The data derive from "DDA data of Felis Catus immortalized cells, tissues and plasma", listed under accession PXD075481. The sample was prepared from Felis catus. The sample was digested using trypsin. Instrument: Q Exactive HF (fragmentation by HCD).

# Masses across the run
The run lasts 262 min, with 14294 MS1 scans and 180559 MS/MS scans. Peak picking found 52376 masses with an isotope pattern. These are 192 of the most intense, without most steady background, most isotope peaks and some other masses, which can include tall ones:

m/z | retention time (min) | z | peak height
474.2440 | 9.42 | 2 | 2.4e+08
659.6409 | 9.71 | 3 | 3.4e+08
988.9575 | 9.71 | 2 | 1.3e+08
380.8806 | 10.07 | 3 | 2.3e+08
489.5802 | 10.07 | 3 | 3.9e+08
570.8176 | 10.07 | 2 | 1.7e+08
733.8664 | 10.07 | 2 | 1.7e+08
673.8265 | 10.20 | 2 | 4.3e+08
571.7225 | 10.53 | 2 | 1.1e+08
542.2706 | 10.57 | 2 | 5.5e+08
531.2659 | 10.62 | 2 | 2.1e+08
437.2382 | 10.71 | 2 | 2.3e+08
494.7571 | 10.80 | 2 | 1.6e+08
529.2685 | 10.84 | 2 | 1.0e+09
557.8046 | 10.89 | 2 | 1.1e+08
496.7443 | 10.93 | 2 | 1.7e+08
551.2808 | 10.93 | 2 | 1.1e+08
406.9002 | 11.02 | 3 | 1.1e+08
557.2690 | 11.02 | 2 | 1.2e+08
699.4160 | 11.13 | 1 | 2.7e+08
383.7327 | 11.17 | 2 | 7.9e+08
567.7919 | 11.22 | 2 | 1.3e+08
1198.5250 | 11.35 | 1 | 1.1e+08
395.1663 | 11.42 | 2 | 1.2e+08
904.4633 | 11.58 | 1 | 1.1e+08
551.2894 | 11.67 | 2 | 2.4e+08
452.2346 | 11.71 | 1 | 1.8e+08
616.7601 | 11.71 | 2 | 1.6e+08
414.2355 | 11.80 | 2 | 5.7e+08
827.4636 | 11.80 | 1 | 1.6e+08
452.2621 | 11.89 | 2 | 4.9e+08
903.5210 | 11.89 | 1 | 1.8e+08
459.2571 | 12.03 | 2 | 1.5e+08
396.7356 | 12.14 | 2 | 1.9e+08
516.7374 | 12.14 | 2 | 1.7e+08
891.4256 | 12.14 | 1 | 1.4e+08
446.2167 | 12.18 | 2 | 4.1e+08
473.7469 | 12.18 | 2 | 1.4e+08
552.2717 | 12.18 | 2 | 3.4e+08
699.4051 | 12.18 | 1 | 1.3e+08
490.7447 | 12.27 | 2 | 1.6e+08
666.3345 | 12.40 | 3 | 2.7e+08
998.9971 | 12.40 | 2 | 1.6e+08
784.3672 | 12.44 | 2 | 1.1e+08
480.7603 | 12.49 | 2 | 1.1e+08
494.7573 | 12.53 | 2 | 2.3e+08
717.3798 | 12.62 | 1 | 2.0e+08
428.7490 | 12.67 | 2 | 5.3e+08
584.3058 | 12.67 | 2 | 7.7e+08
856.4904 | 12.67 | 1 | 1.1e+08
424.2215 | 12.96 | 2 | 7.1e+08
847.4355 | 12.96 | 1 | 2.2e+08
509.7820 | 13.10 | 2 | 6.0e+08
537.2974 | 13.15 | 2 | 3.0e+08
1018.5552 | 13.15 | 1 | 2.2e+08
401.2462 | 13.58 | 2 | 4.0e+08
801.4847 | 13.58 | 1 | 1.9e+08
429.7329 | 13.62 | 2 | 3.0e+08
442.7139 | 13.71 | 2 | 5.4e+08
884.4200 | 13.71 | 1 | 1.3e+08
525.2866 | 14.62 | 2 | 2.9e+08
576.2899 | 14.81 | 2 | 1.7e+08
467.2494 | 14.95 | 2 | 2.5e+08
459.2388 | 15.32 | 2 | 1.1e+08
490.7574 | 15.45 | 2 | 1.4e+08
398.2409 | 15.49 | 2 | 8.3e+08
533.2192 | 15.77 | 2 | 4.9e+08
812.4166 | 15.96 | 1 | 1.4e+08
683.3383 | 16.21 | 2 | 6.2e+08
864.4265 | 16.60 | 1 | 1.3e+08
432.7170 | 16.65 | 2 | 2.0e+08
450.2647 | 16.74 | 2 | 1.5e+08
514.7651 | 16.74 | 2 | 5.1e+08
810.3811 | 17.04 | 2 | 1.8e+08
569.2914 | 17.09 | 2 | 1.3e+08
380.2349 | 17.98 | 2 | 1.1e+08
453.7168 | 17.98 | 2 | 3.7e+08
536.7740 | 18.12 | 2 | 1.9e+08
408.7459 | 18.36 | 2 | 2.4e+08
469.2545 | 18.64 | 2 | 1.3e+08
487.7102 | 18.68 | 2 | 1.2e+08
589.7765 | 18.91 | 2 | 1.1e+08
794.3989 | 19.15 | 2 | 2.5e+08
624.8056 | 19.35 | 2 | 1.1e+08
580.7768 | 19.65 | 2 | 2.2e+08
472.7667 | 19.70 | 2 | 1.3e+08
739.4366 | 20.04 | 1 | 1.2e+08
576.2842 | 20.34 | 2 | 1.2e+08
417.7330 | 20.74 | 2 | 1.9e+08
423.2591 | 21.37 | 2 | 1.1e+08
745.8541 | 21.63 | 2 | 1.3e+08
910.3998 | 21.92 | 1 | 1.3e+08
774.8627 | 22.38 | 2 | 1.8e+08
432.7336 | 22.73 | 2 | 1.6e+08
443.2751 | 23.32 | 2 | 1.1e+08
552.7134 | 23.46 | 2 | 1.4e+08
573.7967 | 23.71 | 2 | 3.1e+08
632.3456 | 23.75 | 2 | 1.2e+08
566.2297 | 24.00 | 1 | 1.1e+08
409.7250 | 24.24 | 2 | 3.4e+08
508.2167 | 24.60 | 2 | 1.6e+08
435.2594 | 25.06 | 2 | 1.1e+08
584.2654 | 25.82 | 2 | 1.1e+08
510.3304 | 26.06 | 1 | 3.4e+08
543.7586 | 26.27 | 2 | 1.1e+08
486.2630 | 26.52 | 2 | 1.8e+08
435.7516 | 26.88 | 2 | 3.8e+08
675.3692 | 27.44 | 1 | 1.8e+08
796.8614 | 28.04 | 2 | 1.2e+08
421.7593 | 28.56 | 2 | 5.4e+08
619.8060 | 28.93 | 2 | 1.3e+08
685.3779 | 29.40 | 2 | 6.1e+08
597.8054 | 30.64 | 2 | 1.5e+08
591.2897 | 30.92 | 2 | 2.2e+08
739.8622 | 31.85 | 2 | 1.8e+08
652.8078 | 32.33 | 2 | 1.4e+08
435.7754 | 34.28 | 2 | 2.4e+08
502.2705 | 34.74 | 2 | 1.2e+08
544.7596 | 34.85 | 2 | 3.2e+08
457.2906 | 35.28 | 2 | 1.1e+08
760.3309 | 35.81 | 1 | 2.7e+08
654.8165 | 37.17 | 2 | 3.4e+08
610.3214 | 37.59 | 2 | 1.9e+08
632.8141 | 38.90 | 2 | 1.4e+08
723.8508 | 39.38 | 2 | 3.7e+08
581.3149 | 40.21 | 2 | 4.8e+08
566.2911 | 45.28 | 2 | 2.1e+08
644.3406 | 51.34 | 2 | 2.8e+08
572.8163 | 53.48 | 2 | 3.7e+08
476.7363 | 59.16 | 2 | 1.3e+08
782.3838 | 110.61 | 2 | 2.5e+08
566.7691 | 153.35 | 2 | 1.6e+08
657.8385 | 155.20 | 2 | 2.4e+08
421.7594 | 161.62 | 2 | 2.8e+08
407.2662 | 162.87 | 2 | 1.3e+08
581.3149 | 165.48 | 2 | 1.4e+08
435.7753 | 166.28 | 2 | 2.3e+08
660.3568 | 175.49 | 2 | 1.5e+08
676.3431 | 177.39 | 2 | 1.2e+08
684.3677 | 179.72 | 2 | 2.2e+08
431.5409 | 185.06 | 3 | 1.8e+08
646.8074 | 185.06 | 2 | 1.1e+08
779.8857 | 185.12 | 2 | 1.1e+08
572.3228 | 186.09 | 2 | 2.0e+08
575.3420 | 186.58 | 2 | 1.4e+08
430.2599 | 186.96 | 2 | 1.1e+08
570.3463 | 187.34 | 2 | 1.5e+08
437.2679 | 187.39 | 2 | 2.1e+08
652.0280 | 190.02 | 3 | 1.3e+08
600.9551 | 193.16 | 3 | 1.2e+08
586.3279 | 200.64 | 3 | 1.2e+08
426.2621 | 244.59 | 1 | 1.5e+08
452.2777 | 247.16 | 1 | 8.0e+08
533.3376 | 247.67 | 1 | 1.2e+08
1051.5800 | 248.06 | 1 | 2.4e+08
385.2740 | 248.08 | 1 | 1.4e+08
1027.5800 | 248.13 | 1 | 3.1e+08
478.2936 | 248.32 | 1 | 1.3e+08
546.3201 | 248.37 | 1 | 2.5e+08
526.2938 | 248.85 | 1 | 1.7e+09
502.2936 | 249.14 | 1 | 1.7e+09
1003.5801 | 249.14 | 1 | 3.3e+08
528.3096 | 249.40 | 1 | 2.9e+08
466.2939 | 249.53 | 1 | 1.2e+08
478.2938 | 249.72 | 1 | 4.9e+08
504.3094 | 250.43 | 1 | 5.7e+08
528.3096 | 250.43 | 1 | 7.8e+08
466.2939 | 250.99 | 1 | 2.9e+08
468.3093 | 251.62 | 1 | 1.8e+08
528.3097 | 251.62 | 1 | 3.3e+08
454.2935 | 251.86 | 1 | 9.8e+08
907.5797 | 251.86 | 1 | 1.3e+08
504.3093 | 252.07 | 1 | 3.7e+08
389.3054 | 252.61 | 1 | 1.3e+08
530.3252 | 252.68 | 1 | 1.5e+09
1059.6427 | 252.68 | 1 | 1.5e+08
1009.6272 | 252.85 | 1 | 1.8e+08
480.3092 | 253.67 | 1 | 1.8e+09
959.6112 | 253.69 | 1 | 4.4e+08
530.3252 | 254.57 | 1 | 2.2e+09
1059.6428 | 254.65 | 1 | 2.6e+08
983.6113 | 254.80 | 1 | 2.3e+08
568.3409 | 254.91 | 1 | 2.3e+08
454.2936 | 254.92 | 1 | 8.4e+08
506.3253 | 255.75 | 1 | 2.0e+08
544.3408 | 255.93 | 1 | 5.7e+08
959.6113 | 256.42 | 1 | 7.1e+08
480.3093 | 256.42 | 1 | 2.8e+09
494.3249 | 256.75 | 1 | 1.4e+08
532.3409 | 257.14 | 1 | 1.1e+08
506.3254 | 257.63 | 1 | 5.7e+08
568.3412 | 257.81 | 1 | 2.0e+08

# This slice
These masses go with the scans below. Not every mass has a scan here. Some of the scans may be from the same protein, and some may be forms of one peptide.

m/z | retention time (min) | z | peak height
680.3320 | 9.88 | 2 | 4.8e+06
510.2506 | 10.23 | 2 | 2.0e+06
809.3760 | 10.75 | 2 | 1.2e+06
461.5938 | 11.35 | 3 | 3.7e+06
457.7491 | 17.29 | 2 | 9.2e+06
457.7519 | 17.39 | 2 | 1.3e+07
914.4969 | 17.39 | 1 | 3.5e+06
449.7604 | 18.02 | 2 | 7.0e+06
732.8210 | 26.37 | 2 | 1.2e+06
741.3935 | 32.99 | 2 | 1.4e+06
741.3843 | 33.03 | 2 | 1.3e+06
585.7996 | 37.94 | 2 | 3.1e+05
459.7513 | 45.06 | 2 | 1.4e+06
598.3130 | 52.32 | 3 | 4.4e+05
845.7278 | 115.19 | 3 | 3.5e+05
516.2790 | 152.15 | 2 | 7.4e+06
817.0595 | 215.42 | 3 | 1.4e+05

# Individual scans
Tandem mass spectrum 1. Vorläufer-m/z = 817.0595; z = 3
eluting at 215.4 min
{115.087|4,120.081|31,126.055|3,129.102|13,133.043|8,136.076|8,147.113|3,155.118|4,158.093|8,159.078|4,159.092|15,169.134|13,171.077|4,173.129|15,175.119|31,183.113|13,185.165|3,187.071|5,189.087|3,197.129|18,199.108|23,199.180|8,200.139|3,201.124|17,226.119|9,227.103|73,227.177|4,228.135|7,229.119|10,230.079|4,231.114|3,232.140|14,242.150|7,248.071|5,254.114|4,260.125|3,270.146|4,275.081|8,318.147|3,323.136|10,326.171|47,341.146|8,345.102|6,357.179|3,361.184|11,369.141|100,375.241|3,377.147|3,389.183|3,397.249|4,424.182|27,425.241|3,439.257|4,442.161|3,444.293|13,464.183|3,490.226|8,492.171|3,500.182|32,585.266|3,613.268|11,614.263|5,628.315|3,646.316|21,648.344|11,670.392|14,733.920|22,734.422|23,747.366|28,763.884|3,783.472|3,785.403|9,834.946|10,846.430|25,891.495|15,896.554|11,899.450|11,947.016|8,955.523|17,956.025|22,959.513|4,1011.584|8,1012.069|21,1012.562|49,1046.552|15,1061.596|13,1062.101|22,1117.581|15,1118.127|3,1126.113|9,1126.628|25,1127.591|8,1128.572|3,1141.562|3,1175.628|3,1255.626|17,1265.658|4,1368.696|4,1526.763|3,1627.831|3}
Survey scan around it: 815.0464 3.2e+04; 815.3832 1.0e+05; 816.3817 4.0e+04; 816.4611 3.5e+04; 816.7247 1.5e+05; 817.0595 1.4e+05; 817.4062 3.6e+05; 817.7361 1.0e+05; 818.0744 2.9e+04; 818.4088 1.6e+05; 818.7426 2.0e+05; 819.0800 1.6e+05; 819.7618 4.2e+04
Leading candidate: LSSC(cam)NLFTSAINELNHC(cam)LSLR [0.90]
Protein: Glutamate--tRNA ligase (EPRS1, A0ABI7W2Q3)
Peaks accounted for:
ion	m/z
y1	175.119
imm F	120.081
b2	201.124
y10	1255.626
a2	173.129
b2-H2O	183.113
y7	899.450
y5	648.344
y6	785.403
imm C(cam)	133.043
y1-NH3	158.093
b3-H2O	270.146
y11	1368.696
y13^2	763.884
y3	375.241
y13	1526.763
y10^2	628.315
y14	1627.831
y9	1141.562

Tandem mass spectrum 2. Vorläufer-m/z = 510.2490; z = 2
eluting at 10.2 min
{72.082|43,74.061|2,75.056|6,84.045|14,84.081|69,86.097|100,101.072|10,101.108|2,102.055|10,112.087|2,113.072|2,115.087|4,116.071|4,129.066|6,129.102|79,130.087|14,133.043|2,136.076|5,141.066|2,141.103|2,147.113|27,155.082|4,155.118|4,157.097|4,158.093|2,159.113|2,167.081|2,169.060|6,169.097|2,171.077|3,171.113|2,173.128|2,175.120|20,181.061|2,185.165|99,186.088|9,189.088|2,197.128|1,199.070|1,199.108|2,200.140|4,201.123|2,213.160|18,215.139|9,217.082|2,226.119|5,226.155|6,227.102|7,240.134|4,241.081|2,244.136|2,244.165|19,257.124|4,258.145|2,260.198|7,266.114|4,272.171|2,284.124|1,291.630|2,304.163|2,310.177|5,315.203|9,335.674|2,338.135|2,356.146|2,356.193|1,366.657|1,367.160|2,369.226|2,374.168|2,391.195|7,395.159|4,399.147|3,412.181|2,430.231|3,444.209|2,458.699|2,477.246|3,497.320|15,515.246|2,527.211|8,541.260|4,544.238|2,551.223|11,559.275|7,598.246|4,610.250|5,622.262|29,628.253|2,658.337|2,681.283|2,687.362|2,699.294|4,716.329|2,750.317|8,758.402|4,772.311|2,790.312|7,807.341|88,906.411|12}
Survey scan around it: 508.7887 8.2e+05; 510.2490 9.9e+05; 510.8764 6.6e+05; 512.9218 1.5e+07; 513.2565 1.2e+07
Leading candidate: LVGQAC(cam)SER [0.99]
Protein: arginyltransferase (ATE1, A0ABI7X364)
Peaks accounted for:
ion	m/z
imm L/I	86.097
a2	185.165
y7	807.341
internal VG-CO	129.102
imm V	72.082
y5	622.262
y1	175.120
b2	213.160
imm E-H2O	84.045
y8	906.411
y4	551.223
imm Q	101.072
imm E	102.055
internal GQ	186.088
y6	750.317
y7-NH3	790.312
y3	391.195
internal GQA	257.124
internal VG	157.097
y1-NH3	158.093
y2	304.163
imm R-NH3	112.087
b7	716.329
imm C(cam)	133.043
internal SE	217.082
y3-NH3	374.168
internal SE-CO	189.088
internal SE-H2O	199.070
internal VGQA	356.193
y6-H2O^2	366.657

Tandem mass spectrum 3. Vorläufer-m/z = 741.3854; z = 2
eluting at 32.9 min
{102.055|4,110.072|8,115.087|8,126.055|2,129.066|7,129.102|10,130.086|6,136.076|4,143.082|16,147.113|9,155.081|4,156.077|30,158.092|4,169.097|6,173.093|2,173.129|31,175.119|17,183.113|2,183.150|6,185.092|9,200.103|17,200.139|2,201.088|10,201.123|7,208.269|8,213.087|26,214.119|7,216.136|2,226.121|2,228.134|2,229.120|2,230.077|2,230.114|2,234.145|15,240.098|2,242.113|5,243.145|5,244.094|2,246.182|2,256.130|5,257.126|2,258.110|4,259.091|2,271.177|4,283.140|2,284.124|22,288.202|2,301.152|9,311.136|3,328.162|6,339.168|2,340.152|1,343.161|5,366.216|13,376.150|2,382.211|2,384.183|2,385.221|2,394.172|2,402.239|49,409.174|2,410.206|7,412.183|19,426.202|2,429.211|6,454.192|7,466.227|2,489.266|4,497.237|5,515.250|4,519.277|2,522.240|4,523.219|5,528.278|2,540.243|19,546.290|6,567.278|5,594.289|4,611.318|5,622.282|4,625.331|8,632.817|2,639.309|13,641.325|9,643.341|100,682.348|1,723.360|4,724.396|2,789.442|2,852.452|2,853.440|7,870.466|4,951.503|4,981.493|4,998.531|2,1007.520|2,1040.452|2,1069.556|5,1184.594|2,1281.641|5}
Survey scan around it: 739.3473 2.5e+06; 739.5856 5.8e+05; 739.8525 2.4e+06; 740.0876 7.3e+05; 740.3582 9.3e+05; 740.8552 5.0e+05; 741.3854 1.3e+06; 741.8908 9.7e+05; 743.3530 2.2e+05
Leading candidate: SLPDAQQVPGSPASK [0.99]
Protein: Regulator of G protein signaling 12 (RGS12, A0ABI7Z6D9)
Peaks accounted for:
ion	m/z
y7	643.341
y4	402.239
a2	173.129
internal PDA	284.124
internal PDAQ	412.183
internal PDAQQ	540.243
y2	234.145
internal PDAQQV	639.309
y1-H2O	129.102
y13^2	641.325
y1	147.113
y7-H2O	625.331
internal PGSPA	410.206
b2	201.123
y9-NH3	853.440
internal AQQ	328.162
y1-NH3	130.086
y6	546.290
internal PGSPAS	497.237
y11	1069.556
y13	1281.641
internal SPA	256.130
internal PGS	242.113
internal SPAS	343.161
y9	870.466
y10-NH3	981.493
b6-H2O	594.289
y5	489.266
y12	1184.594
internal PGSP	339.168
y13-NH3^2	632.817
y8-H2O	724.396
y6-H2O	528.278
y9-H2O	852.452
y2-H2O	216.136
internal QVPG	382.211
b5-H2O	466.227
y10	998.531
b2-H2O	183.113

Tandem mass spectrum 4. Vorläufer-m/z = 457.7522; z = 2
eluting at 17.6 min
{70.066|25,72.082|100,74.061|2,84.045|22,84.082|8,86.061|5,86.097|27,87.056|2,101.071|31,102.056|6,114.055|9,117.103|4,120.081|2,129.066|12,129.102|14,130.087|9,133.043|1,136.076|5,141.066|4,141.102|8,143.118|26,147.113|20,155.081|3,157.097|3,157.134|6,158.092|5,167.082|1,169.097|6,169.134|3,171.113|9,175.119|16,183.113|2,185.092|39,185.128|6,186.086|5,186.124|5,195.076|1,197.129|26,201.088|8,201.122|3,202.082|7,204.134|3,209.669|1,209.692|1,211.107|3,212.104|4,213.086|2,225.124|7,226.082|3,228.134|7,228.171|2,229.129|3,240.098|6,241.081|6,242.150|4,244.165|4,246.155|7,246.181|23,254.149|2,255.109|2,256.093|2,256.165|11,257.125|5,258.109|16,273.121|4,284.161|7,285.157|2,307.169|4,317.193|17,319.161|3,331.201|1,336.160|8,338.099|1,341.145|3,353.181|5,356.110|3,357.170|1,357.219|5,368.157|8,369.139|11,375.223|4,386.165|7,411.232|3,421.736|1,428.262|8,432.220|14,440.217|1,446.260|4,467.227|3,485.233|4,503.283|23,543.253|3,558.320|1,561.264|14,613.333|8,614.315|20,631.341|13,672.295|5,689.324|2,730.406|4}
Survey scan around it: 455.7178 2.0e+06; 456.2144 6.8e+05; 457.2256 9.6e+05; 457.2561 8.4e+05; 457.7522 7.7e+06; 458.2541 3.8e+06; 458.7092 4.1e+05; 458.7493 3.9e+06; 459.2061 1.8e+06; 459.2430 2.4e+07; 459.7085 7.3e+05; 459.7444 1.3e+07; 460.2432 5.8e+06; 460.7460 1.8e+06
Leading candidate: (ac)-AAVQGAEVK [0.99]
Protein: Lysine--tRNA ligase (KARS1, A0ABI7WAA2)
Peaks accounted for:
ion	m/z
imm V	72.082
b2	185.092
imm Q	101.071
y2	246.181
y5	503.283
imm E-H2O	84.045
y6-NH3	614.315
y1	147.113
internal GAE	258.109
y1-H2O	129.102
y6	631.341
a3	256.165
y1-NH3	130.087
b1	114.055
y6-H2O	613.333
imm K-NH3	84.082
b3	284.161
internal QGAE	386.165
imm E	102.056
internal GAE-H2O	240.098
a1	86.061
internal QGA	257.125
y6-H2O^2	307.169
y7	730.406
y4	446.260
y3	375.223
a2	157.097
y2-H2O	228.171
internal VQG	285.157
b2-H2O	167.082

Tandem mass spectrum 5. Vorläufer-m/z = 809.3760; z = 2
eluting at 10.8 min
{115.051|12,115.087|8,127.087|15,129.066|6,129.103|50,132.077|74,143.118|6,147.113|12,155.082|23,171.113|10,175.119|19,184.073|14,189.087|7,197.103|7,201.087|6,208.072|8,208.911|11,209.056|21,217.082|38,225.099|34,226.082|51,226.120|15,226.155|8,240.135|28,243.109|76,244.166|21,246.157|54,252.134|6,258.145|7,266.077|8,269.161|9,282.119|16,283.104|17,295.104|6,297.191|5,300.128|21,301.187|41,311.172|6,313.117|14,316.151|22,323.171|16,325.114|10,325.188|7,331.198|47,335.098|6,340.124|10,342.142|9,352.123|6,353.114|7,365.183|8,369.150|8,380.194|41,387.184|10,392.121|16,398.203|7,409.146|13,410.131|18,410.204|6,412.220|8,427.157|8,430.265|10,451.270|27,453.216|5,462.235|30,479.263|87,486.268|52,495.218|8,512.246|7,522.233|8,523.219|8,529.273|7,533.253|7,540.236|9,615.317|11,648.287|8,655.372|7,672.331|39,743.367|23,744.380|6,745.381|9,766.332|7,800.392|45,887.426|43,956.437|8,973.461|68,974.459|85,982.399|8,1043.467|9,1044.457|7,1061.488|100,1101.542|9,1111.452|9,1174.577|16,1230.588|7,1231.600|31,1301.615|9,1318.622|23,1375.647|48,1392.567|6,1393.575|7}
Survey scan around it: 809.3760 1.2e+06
Leading candidate: NQGSGLSSSGAGEGQGPK [0.99]
Protein: Glutamate--tRNA ligase (EPRS1, A0ABI7W2Q3)
Peaks accounted for:
ion	m/z
y12	1061.488
y11	974.459
b2	243.109
y5	486.268
b2-NH3	226.082
y1-H2O	129.103
y16	1375.647
y9	800.392
y10	887.426
y3	301.187
y7	672.331
b2-H2O	225.099
y14	1231.600
internal SGL-H2O	240.135
y8	743.367
internal GP	155.082
y15	1318.622
b3	300.128
y2	244.166
b3-NH3	283.104
y13	1174.577
b3-H2O	282.119
internal GP-CO	127.087
y1	147.113
y6	615.317
internal GL	171.113
y12-H2O	1043.467
y15-NH3	1301.615
b6-NH3	540.236
y11-H2O	956.437
b4-H2O	369.150
b5-NH3	427.157
y4-NH3	412.220
y2-H2O	226.155
internal SGL	258.145
y12-NH3	1044.457
internal GA	129.066
internal GL-CO	143.118

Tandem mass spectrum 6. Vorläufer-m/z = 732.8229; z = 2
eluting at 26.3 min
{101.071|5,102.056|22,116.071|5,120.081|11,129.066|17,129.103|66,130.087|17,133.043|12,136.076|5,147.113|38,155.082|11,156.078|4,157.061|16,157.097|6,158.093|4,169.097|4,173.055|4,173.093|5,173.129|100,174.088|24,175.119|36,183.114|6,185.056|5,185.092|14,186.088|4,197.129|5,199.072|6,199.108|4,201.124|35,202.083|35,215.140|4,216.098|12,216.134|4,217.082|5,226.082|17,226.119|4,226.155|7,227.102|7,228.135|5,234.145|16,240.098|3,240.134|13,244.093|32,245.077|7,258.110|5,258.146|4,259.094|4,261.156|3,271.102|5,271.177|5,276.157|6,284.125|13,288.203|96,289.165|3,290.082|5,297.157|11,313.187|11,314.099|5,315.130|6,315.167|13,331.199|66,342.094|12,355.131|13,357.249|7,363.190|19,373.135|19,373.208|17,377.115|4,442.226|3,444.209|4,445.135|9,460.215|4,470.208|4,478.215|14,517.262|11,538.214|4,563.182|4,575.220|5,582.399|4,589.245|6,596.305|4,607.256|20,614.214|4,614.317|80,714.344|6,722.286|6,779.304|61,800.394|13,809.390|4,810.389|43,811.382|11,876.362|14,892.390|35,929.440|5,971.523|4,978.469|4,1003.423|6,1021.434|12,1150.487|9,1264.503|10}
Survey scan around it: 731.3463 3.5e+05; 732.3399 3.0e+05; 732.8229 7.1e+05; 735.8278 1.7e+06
Leading candidate: SLNEELGDEDSEK [0.99]
Protein: Regulator of G protein signaling 12 (RGS12, A0ABI7Z6D9)
Peaks accounted for:
ion	m/z
a2	173.129
y1-H2O	129.103
y7	779.304
y1	147.113
y8	892.390
b2	201.124
imm E	102.056
y5	607.256
y3	363.190
internal NEE	373.135
y1-NH3	130.087
y4	478.215
b3	315.167
y9	1021.434
b3-H2O	297.157
y10	1150.487
y6	722.286
b2-H2O	183.114
y2	276.157
y5-H2O	589.245
y9-H2O	1003.423
y2-H2O	258.146
b4	444.209

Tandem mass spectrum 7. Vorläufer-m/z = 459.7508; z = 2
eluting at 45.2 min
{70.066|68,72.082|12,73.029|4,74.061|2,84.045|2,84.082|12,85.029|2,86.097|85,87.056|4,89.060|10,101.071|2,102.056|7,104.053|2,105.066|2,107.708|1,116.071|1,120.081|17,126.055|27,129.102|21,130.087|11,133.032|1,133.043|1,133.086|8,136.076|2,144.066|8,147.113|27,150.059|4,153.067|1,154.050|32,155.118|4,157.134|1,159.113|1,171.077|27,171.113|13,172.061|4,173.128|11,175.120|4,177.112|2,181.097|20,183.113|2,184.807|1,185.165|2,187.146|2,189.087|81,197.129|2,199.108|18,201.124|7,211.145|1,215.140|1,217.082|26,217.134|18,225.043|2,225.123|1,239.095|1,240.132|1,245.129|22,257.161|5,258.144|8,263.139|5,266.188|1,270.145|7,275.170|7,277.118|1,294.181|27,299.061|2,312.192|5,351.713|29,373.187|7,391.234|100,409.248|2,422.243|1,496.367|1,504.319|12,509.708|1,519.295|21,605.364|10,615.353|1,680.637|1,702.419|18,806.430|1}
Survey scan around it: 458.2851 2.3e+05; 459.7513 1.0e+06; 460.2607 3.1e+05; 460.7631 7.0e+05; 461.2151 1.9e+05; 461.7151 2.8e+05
Leading candidate: SEPTIPFK [0.99]
Protein: Glutamate--tRNA ligase (EPRS1, A0ABI7W2Q3)
Peaks accounted for:
ion	m/z
y3	391.234
imm L/I	86.097
a2	189.087
imm P	70.066
y6^2	351.713
y1	147.113
y2	294.181
b2	217.082
internal PF	245.129
y1-H2O	129.102
internal PT-H2O	181.097
y6	702.419
internal PF-CO	217.134
internal PT	199.108
imm F	120.081
internal PT-CO	171.113
imm K-NH3	84.082
y4	504.319
y1-NH3	130.087
y5	605.364
imm E	102.056
internal PTI	312.192
imm E-H2O	84.045
internal TI-CO	187.146
imm T	74.061
internal PTIP	409.248
internal TI-H2O	197.129
internal TI	215.140
internal IP	211.145

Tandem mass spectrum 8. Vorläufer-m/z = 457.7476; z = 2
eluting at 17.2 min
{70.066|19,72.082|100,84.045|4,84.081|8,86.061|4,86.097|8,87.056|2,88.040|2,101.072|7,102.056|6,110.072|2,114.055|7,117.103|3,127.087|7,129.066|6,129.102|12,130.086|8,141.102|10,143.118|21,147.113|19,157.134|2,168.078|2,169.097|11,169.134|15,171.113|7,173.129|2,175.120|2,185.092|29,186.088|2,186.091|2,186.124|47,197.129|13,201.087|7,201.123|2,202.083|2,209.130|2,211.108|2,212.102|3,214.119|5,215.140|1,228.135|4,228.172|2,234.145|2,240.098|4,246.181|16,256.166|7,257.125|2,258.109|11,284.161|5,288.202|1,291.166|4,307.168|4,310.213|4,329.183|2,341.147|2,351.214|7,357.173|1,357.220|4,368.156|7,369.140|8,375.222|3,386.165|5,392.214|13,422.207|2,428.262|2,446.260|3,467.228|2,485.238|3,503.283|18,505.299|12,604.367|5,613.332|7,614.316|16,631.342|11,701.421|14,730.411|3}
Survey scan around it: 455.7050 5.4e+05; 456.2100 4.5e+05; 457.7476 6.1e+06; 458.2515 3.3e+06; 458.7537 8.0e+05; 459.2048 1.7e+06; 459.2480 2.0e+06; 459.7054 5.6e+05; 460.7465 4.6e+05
The same precursor as scan 4 and at about the same time. Shared peaks include that scan's b3, y1, y2, y3, y4, y5, y6 and y7.
Leading candidate: (ac)-AAVQGAEVK [0.99]
Protein: Lysine--tRNA ligase (KARS1, A0ABI7WAA2)
Peaks accounted for:
ion	m/z
imm V	72.082
b2	185.092
internal AV-CO	143.118
y1	147.113
y5	503.283
y6-NH3	614.316
y2	246.181
y1-H2O	129.102
internal GAE	258.109
y6	631.342
y1-NH3	130.086
imm K-NH3	84.081
a3	256.166
imm Q	101.072
y6-H2O	613.332
internal AE	201.087
internal AV	171.113
b1	114.055
imm E	102.056
internal GA	129.066
b3	284.161
internal QGAE	386.165
y6-H2O^2	307.168
internal VQ	228.135
a1	86.061
internal GAE-H2O	240.098
imm E-H2O	84.045
y7	730.411
y4	446.260
y3	375.222
internal QGA	257.125
internal QG	186.088
y2-H2O	228.172
Further peaks fit a co-eluting peptide: NVPVITGSK (2+, m/z 457.77): b2 214.119, y2 234.145, y3 291.166, y4 392.214, y5 505.299, y6 604.367, y7 701.421

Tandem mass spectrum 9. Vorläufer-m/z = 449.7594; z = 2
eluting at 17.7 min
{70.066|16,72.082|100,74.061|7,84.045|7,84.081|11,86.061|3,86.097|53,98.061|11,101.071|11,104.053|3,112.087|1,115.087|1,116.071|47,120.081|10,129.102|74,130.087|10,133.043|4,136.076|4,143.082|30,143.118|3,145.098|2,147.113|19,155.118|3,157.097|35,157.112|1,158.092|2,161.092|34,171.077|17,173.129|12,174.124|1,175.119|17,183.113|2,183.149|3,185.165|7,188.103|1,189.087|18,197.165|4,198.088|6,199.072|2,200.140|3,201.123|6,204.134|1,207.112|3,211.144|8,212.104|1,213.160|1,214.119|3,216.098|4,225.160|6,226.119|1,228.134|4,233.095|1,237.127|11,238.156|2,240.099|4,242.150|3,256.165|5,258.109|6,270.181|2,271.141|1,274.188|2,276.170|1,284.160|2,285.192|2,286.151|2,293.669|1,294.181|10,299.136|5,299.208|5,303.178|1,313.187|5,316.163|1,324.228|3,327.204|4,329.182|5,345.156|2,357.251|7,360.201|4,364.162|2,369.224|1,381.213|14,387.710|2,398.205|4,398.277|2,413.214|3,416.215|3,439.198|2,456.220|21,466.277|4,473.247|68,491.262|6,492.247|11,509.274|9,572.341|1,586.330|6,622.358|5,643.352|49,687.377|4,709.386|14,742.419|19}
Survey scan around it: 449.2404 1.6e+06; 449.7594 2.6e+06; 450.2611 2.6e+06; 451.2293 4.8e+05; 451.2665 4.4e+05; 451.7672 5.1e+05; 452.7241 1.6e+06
Leading candidate: no confident match

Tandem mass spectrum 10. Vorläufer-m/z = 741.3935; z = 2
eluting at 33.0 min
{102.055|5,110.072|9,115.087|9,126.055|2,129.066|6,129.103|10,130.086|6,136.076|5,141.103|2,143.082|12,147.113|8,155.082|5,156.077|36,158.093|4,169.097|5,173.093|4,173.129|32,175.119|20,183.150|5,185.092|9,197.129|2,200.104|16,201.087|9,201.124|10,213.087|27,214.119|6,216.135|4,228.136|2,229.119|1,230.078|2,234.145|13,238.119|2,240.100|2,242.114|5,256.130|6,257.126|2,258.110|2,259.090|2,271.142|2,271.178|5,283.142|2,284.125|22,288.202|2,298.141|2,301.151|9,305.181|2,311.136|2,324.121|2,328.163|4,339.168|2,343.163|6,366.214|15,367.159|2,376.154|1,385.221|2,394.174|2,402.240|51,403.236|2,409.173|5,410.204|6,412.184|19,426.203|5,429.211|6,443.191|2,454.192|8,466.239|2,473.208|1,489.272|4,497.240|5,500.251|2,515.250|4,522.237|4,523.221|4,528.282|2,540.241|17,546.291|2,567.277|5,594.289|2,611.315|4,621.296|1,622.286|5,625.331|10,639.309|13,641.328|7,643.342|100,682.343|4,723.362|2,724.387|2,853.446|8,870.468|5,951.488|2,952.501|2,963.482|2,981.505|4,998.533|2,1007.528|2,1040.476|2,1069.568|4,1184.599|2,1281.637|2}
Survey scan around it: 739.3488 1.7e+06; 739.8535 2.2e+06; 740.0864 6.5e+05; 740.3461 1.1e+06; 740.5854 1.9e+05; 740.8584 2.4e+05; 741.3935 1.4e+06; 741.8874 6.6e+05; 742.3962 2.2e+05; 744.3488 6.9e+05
The same precursor as scan 3 and at about the same time. The peaks in common include scan 3's y6, y7, y9, y10, y11, y12, y13 and y13^2.
Leading candidate: SLPDAQQVPGSPASK [0.99]
Protein: Regulator of G protein signaling 12 (RGS12, A0ABI7Z6D9)
Peaks accounted for:
ion	m/z
y7	643.342
y4	402.240
a2	173.129
internal PDA	284.125
internal PDAQ	412.184
internal PDAQQ	540.241
internal PDAQQV	639.309
y2	234.145
b2	201.124
y1-H2O	129.103
y7-H2O	625.331
y1	147.113
y9-NH3	853.446
y13^2	641.328
internal PGSPA	410.204
internal SPAS	343.163
y1-NH3	130.086
internal SPA	256.130
internal PGS	242.114
y9	870.468
internal PGSPAS	497.240
y5	489.272
y2-H2O	216.135
y11	1069.568
y10-NH3	981.505
internal AQQ	328.163
y13	1281.637
y6	546.291
internal PGSP	339.168
y10	998.533
internal SPA-H2O	238.119
y12	1184.599
b6-H2O	594.289
y3	305.181
y6-H2O	528.282
internal DAQQ	443.191
b5-H2O	466.239

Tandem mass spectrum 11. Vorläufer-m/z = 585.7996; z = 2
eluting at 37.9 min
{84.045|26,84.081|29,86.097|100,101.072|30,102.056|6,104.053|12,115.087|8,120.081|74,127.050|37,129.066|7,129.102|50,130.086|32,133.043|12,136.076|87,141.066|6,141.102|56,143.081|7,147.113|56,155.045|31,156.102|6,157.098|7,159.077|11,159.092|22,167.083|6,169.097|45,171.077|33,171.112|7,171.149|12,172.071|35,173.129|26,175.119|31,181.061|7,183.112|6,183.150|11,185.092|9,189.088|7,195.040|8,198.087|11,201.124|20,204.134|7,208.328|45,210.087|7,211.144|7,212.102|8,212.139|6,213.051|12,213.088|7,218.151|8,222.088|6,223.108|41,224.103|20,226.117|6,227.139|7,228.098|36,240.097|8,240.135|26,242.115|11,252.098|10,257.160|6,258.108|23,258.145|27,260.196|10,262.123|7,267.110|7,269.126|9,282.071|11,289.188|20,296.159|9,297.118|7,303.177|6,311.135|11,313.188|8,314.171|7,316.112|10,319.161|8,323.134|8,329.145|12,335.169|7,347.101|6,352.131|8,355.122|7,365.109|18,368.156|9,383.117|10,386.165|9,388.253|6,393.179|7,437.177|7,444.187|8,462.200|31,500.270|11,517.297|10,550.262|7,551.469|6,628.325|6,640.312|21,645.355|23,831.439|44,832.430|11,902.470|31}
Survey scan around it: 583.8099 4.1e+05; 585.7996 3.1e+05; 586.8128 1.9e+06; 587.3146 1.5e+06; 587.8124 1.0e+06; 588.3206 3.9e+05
Leading candidate: GNPAWQEQLK [0.99]
Protein: Glutamate--tRNA ligase (EPRS1, A0ABI7W2Q3)
Peaks accounted for:
ion	m/z
imm L/I	86.097
y1	147.113
y1-H2O	129.102
y6	831.439
b2	172.071
y1-NH3	130.086
y7	902.470
b2-NH3	155.045
imm Q	101.072
imm K-NH3	84.081
imm E-H2O	84.045
y5	645.355
imm W	159.092
y8^2	500.270
b3-NH3	252.098
y4	517.297
y2	260.196
b3	269.126
internal QEQ-H2O	368.156
internal QEQ	386.165
internal WQE	444.187
b4-NH3	323.134
y5-H2O^2	314.171
imm E	102.056
y5-NH3	628.325
y3	388.253

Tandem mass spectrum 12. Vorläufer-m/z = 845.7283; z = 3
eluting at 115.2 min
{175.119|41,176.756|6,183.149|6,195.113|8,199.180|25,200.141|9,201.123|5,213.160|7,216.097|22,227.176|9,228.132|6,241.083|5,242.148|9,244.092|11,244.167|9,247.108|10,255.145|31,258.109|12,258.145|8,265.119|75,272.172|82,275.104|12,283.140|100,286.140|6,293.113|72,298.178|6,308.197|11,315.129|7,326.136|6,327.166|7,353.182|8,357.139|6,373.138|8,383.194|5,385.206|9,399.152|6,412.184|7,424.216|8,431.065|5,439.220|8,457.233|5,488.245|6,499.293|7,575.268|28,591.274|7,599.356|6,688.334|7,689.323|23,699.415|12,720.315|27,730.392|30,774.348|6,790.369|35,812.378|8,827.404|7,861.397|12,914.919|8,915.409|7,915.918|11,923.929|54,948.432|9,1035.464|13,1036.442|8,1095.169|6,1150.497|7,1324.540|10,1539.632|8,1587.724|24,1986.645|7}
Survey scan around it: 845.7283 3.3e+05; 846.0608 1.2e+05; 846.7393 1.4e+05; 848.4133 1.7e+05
Leading candidate: EYIPGQPPLSQSSDSSATNSSEPR picked at isotope +1 [0.98]
Protein: Glutamate--tRNA ligase (EPRS1, A0ABI7W2Q3)
Peaks accounted for:
ion	m/z
internal PGQ	283.140
y2	272.172
a2	265.119
b2	293.113
y18^2	923.929
y1	175.119
y7	790.369
y2-NH3	255.145
y5	575.268
y6	689.323
internal SQ	216.097
y10	1035.464
b2-H2O	275.104
y8	861.397
internal PPL	308.197
y18-NH3^2 isotope	915.918
y13	1324.540
y9	948.432
internal PP	195.113
y18-H2O^2	914.919
y15	1539.632
y18-NH3^2	915.409
y11	1150.497
b6	688.334
y4	488.245
internal PLS	298.178
internal LS	201.123

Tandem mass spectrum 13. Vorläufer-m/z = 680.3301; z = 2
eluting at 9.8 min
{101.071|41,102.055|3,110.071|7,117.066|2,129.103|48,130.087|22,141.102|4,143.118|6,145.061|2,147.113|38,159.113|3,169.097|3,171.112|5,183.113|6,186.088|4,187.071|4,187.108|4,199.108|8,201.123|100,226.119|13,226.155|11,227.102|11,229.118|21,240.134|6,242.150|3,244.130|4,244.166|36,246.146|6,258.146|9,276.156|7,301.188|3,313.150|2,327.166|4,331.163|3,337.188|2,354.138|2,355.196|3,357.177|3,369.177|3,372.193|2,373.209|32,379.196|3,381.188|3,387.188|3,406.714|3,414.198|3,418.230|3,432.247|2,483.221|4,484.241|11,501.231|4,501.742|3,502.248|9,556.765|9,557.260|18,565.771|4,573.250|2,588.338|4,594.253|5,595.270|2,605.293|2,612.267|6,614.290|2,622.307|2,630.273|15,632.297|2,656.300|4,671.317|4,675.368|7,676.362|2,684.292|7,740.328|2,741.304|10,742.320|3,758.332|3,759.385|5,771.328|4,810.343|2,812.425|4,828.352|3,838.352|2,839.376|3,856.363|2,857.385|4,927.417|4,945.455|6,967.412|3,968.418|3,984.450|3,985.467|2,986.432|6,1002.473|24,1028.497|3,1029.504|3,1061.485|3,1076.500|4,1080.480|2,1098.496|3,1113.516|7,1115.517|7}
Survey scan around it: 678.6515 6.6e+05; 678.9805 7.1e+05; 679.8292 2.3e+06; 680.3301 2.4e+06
Leading candidate: GSVSSEHSGVSTPK picked at isotope +1 [0.98]
Protein: Regulator of G protein signaling 12 (RGS12, A0ABI7Z6D9)
Peaks accounted for:
ion	m/z
y1-H2O	129.103
y1	147.113
y2	244.166
y1-NH3	130.087
b3-H2O	226.119
y2-H2O	226.155
y7	675.368
imm H	110.071
b7	684.292
a7	656.300
b3	244.130
y8	812.425
b8	771.328
b10	927.417
y6	588.338
parent-NH3^2	671.317
imm E	102.055
b9	828.352
y10 isotope	1029.504
y11-NH3	1098.496
y8^2	406.714
y10	1028.497
b4	331.163
internal HSGV	381.188
internal SEH	354.138
y4	432.247
b2	145.061
b4-H2O	313.150
b9-H2O	810.343
a2	117.066
Further peaks fit a co-eluting peptide: DLQGGEKEEPEK (2+, m/z 679.83): b2 229.118, y2 276.156, b3 357.177, y3 373.209, b4 414.198, y4 502.248, y6 759.385, y8 945.455, y9 1002.473

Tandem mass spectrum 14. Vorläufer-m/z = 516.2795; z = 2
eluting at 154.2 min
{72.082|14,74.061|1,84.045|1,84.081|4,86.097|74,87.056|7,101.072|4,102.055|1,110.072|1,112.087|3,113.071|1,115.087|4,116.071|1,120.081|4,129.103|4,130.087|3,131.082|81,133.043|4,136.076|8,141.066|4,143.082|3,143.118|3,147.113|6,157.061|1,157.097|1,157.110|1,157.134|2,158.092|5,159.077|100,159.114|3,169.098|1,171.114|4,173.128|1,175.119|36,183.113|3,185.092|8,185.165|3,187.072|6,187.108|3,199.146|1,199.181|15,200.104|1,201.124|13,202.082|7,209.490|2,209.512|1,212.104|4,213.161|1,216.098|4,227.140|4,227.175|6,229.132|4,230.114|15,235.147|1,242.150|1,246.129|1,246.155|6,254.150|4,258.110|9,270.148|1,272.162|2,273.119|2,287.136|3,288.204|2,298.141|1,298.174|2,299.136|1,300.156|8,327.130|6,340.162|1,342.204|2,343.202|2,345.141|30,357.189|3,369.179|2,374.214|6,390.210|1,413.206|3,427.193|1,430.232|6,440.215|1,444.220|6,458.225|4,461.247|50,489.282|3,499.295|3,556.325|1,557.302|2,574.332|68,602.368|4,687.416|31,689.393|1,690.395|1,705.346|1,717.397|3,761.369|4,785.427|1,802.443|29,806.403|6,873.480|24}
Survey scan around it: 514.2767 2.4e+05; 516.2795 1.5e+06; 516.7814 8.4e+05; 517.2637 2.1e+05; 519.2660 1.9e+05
Leading candidate: SAADIISQAR [0.99]
Protein: Amidohydrolase-related domain-containing protein (DPYSL3, A0ABI7Z0G8)
Peaks accounted for:
ion	m/z
b2	159.077
a2	131.082
imm L/I	86.097
y5	574.332
y4	461.247
y1	175.119
y6	687.416
b4	345.141
y7	802.443
y8	873.480
b3	230.114
internal II-CO	199.181
internal IS	201.124
internal AAD	258.110
internal ADI	300.156
y2	246.155
internal AD	187.072
internal II	227.175
y3	374.214
b4-H2O	327.130
y4-NH3	444.220
a5	430.232
y1-NH3	158.092
y2-NH3	229.132
imm Q	101.072
b5	458.225
internal SQ	216.098
internal AA-CO	115.087
b3-H2O	212.104
b2-H2O	141.066
internal SQA	287.136
y3-NH3	357.189
imm R-NH3	112.087
internal AA	143.082
internal IS-H2O	183.113
internal DII	342.204
y5-NH3	557.302
internal QA	200.104
y5-H2O	556.325
b5-H2O	440.215
imm Q-NH3	84.045
internal IS-CO	173.128
y1-H2O	157.110

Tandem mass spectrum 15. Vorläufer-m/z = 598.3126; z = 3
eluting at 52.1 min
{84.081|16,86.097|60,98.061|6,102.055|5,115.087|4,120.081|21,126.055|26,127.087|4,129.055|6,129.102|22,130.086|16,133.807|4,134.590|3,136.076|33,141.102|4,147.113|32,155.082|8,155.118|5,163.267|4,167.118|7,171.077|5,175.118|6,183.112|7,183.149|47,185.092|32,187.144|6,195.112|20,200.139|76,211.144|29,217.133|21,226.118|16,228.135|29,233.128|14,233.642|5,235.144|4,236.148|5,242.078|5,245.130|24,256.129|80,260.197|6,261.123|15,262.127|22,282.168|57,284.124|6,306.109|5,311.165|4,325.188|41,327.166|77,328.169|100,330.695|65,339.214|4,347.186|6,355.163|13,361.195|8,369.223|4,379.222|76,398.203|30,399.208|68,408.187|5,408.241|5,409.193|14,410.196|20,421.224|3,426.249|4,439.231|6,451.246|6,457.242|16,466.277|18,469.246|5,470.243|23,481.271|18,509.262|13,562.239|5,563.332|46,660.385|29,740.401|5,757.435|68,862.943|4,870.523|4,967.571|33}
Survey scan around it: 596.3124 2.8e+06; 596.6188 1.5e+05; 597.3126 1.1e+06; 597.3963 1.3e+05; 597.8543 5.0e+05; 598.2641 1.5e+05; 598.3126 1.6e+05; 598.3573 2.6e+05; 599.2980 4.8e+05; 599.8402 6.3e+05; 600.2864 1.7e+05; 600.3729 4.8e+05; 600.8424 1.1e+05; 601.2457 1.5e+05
Leading candidate: not identified
Seems to contain ions of: NLPLPPPPPPR (2+, m/z 597.86): y1 175.118, b2 228.135, b3 325.188, y3 369.223, y4 466.277, y5 563.332, y6 660.385, y7 757.435, y8 870.523, y9 967.571

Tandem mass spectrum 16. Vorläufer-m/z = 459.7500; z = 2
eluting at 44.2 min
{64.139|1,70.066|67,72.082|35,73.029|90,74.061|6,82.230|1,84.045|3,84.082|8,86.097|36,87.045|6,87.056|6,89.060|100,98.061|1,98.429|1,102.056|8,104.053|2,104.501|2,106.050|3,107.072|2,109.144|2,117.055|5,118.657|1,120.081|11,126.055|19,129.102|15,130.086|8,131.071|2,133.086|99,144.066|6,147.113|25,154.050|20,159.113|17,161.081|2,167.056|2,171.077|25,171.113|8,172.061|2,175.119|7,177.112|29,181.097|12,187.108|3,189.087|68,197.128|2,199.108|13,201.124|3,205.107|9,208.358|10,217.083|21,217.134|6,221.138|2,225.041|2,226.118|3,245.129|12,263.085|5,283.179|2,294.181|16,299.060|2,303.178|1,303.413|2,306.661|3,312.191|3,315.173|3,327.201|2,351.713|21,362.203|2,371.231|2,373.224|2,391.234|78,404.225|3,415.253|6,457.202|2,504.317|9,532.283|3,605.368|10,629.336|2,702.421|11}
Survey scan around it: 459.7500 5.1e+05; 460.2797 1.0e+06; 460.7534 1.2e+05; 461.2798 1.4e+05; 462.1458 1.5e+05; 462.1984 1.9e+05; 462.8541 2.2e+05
The same precursor as scan 7. Shared peaks include that scan's b2, y1, y2, y3, y4, y5, y6 and y6^2.
Leading candidate: SEPTIPFK [0.99]
Protein: Glutamate--tRNA ligase (EPRS1, A0ABI7W2Q3)
Peaks accounted for:
ion	m/z
y3	391.234
a2	189.087
imm P	70.066
imm L/I	86.097
y1	147.113
b2	217.083
y6^2	351.713
y2	294.181
y1-H2O	129.102
y6	702.421
imm F	120.081
y5	605.368
y4	504.317
imm E	102.056
y1-NH3	130.086
imm K-NH3	84.082
imm T	74.061
internal PTI	312.191
imm E-H2O	84.045
y3-H2O	373.224

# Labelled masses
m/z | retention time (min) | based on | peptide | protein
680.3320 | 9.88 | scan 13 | GSVSSEHSGVSTPK picked at isotope +1 | RGS12
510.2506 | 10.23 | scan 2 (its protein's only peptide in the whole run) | LVGQAC(cam)SER | ATE1 (rests on one peptide)
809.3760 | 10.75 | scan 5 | NQGSGLSSSGAGEGQGPK | EPRS1
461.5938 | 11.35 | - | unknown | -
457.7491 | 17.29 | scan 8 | (ac)-AAVQGAEVK | KARS1
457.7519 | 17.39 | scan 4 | (ac)-AAVQGAEVK | KARS1
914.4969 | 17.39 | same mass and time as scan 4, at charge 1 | (ac)-AAVQGAEVK | KARS1
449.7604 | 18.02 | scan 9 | unknown | -
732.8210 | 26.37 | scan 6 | SLNEELGDEDSEK | RGS12
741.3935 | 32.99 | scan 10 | SLPDAQQVPGSPASK | RGS12
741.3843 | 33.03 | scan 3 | SLPDAQQVPGSPASK | RGS12
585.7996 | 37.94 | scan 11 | GNPAWQEQLK | EPRS1
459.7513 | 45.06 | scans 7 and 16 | SEPTIPFK | EPRS1
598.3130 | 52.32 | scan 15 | unknown | -
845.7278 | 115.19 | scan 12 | EYIPGQPPLSQSSDSSATNSSEPR picked at isotope +1 | EPRS1
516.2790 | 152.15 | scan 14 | SAADIISQAR | DPYSL3
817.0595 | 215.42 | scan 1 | LSSC(cam)NLFTSAINELNHC(cam)LSLR | EPRS1

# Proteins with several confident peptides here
- Scans 1, 5, 7, 11, 12 and 16: 5 peptides of Glutamate--tRNA ligase (EPRS1, A0ABI7W2Q3). These scans cover residues 89-109, 130-139, 733-740, 877-900 and 998-1015 of its 1576 residues.
- Scans 3, 6, 10 and 13: 3 peptides of Regulator of G protein signaling 12 (RGS12, A0ABI7Z6D9). These scans cover residues 837-865 and 876-888 of its 1414 residues.